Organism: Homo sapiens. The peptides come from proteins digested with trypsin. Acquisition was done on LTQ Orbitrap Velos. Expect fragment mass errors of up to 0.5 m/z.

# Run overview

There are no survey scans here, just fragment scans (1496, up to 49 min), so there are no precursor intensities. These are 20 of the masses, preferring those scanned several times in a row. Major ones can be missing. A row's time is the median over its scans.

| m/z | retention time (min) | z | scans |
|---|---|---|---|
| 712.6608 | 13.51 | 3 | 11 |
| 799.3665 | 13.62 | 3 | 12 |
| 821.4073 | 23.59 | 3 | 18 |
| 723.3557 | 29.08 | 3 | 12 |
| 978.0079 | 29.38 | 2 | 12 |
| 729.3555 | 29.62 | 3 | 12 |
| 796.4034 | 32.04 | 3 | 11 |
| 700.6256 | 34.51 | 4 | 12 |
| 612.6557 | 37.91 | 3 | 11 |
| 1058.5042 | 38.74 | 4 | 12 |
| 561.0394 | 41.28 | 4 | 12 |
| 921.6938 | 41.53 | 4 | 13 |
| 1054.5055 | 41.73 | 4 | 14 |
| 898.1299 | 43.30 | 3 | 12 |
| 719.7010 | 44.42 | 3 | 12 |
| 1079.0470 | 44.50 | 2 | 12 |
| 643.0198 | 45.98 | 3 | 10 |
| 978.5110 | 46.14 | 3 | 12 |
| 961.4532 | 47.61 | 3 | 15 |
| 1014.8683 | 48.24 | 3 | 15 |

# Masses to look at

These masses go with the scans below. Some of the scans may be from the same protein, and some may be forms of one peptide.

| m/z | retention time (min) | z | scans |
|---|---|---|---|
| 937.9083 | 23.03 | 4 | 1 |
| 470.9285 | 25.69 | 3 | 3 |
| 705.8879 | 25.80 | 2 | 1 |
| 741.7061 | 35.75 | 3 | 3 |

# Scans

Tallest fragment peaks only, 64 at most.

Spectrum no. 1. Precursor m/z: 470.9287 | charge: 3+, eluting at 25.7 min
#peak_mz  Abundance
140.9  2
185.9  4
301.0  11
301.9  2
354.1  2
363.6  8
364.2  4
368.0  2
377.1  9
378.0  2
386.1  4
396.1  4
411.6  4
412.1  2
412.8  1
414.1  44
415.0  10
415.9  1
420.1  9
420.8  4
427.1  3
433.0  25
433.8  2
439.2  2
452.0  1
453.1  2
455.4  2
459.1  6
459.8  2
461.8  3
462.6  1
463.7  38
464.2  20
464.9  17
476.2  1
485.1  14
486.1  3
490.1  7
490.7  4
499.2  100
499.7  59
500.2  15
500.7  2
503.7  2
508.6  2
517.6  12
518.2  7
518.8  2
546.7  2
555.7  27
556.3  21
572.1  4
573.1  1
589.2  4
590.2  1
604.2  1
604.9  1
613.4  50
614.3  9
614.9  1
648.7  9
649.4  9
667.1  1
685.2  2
Candidate peptides:
1. GGSVIKYSKNTTR - 85%
From: Serine/threonine-protein kinase Nek3 (NEK3, P51956)
Matched peaks: b4 = 301.0 | y3 = 377.1 | y3 isotope = 378.0 | b5-H2O = 396.1 | b5 = 414.1 | b5 isotope = 415.0 | y11+++ = 433.0 | y8++ = 499.2 | b10++ = 517.6 | y9++ = 555.7 | y11++ = 649.4

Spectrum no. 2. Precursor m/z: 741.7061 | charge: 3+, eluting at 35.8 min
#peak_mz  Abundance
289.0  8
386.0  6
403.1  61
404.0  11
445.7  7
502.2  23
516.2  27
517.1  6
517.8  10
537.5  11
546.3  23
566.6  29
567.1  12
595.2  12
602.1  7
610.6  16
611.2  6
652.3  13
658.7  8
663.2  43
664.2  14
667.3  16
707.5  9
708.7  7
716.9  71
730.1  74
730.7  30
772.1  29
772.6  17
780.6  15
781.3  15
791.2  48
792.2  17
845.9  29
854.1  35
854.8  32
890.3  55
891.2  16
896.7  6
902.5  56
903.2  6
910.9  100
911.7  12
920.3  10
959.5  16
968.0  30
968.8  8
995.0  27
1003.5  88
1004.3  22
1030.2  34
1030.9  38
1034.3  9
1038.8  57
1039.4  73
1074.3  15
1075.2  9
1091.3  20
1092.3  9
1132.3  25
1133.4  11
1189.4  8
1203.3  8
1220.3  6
Candidate peptides:
1. SPRFCQFPQEIVLQM(ox)VER - 85%
From: Centrosomal protein of 104 kDa (CEP104, O60308)
Matched peaks: y3-NH3 = 386.0 | y3 = 403.1 | y3 isotope = 404.0 | y7++ = 445.7 | y8++ = 502.2 | b9++ = 546.3 | y9++ = 566.6 | b10++ = 610.6 | b11++ = 667.3 | b12++ = 716.9 | y6 = 791.2 | y6 isotope = 792.2 | y7 = 890.3 | y7 isotope = 891.2 | b15++ = 910.9 | y8 = 1003.5 | b9 = 1091.3 | b9 isotope = 1092.3 | y9 = 1132.3 | y9 isotope = 1133.4 | b10 = 1220.3

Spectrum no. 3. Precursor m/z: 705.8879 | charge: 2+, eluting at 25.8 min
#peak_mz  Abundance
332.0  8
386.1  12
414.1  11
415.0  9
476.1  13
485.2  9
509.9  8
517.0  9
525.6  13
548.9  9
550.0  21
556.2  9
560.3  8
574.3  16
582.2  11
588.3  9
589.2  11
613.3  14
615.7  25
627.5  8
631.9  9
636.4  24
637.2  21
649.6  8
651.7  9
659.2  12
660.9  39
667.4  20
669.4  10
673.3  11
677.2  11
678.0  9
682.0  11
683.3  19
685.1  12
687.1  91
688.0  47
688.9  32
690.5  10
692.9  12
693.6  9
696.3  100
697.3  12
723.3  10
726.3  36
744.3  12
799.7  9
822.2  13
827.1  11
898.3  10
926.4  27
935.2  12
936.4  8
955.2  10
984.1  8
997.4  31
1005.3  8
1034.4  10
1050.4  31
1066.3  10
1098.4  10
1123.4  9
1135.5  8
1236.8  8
Candidate peptides:
1. GGSVIKYSKNTTR - 60%
From: Serine/threonine-protein kinase Nek3 (NEK3, P51956), if the peptide is right
Matched peaks: b5 = 414.1 | y8 = 997.4 | b11 = 1135.5 | b12 = 1236.8

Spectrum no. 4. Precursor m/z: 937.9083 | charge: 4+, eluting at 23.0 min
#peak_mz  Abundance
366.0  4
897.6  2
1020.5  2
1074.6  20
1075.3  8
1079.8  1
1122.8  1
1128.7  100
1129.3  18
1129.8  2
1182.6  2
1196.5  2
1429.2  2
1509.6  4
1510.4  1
Candidate peptides:
1. ENHCDDKTCVPSTSAEDMSENVPIAEDTTEQPKK - 60%
From: Rab proteins geranylgeranyltransferase component A 1 (CHM, P24386), if the peptide is right
Matched peaks: y6++ = 366.0 | y9 = 1075.3 | y10-H2O = 1128.7 | y10-NH3 = 1129.3

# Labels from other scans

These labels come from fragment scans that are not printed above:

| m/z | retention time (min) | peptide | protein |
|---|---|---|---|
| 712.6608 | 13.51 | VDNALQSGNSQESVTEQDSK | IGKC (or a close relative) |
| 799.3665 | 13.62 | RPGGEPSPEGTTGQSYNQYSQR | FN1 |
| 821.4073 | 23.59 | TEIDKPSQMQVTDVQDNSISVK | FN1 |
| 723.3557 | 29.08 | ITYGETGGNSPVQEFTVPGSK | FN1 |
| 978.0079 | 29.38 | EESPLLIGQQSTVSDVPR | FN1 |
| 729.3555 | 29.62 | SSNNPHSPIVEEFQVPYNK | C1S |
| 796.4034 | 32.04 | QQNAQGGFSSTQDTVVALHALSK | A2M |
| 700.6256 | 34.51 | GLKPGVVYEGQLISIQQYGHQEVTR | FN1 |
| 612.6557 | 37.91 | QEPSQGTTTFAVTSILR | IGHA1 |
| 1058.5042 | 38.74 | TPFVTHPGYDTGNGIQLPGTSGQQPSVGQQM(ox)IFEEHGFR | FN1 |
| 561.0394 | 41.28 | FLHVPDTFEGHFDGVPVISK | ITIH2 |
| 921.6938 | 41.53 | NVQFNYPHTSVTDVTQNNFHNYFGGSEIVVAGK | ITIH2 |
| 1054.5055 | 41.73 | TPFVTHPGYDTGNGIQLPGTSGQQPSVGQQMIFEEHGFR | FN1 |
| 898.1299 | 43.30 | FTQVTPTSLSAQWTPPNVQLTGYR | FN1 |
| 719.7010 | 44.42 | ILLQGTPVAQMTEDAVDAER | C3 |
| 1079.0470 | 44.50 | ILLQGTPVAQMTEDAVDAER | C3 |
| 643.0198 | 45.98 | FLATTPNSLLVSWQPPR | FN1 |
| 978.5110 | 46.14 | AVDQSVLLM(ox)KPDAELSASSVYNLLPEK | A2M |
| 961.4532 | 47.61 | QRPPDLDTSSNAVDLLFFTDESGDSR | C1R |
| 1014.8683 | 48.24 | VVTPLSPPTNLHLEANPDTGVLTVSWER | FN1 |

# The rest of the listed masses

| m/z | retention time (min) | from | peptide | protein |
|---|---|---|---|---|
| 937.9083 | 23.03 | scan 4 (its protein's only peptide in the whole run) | ENHCDDKTCVPSTSAEDMSENVPIAEDTTEQPKK (uncertain) | CHM, if the peptide is right (rests on one peptide) |
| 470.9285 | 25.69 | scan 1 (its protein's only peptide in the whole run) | GGSVIKYSKNTTR | NEK3 (rests on one peptide) |
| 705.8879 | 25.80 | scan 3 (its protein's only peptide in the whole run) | GGSVIKYSKNTTR (uncertain) | NEK3, if the peptide is right (rests on one peptide) |
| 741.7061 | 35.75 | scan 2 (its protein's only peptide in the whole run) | SPRFCQFPQEIVLQM(ox)VER | CEP104 (rests on one peptide) |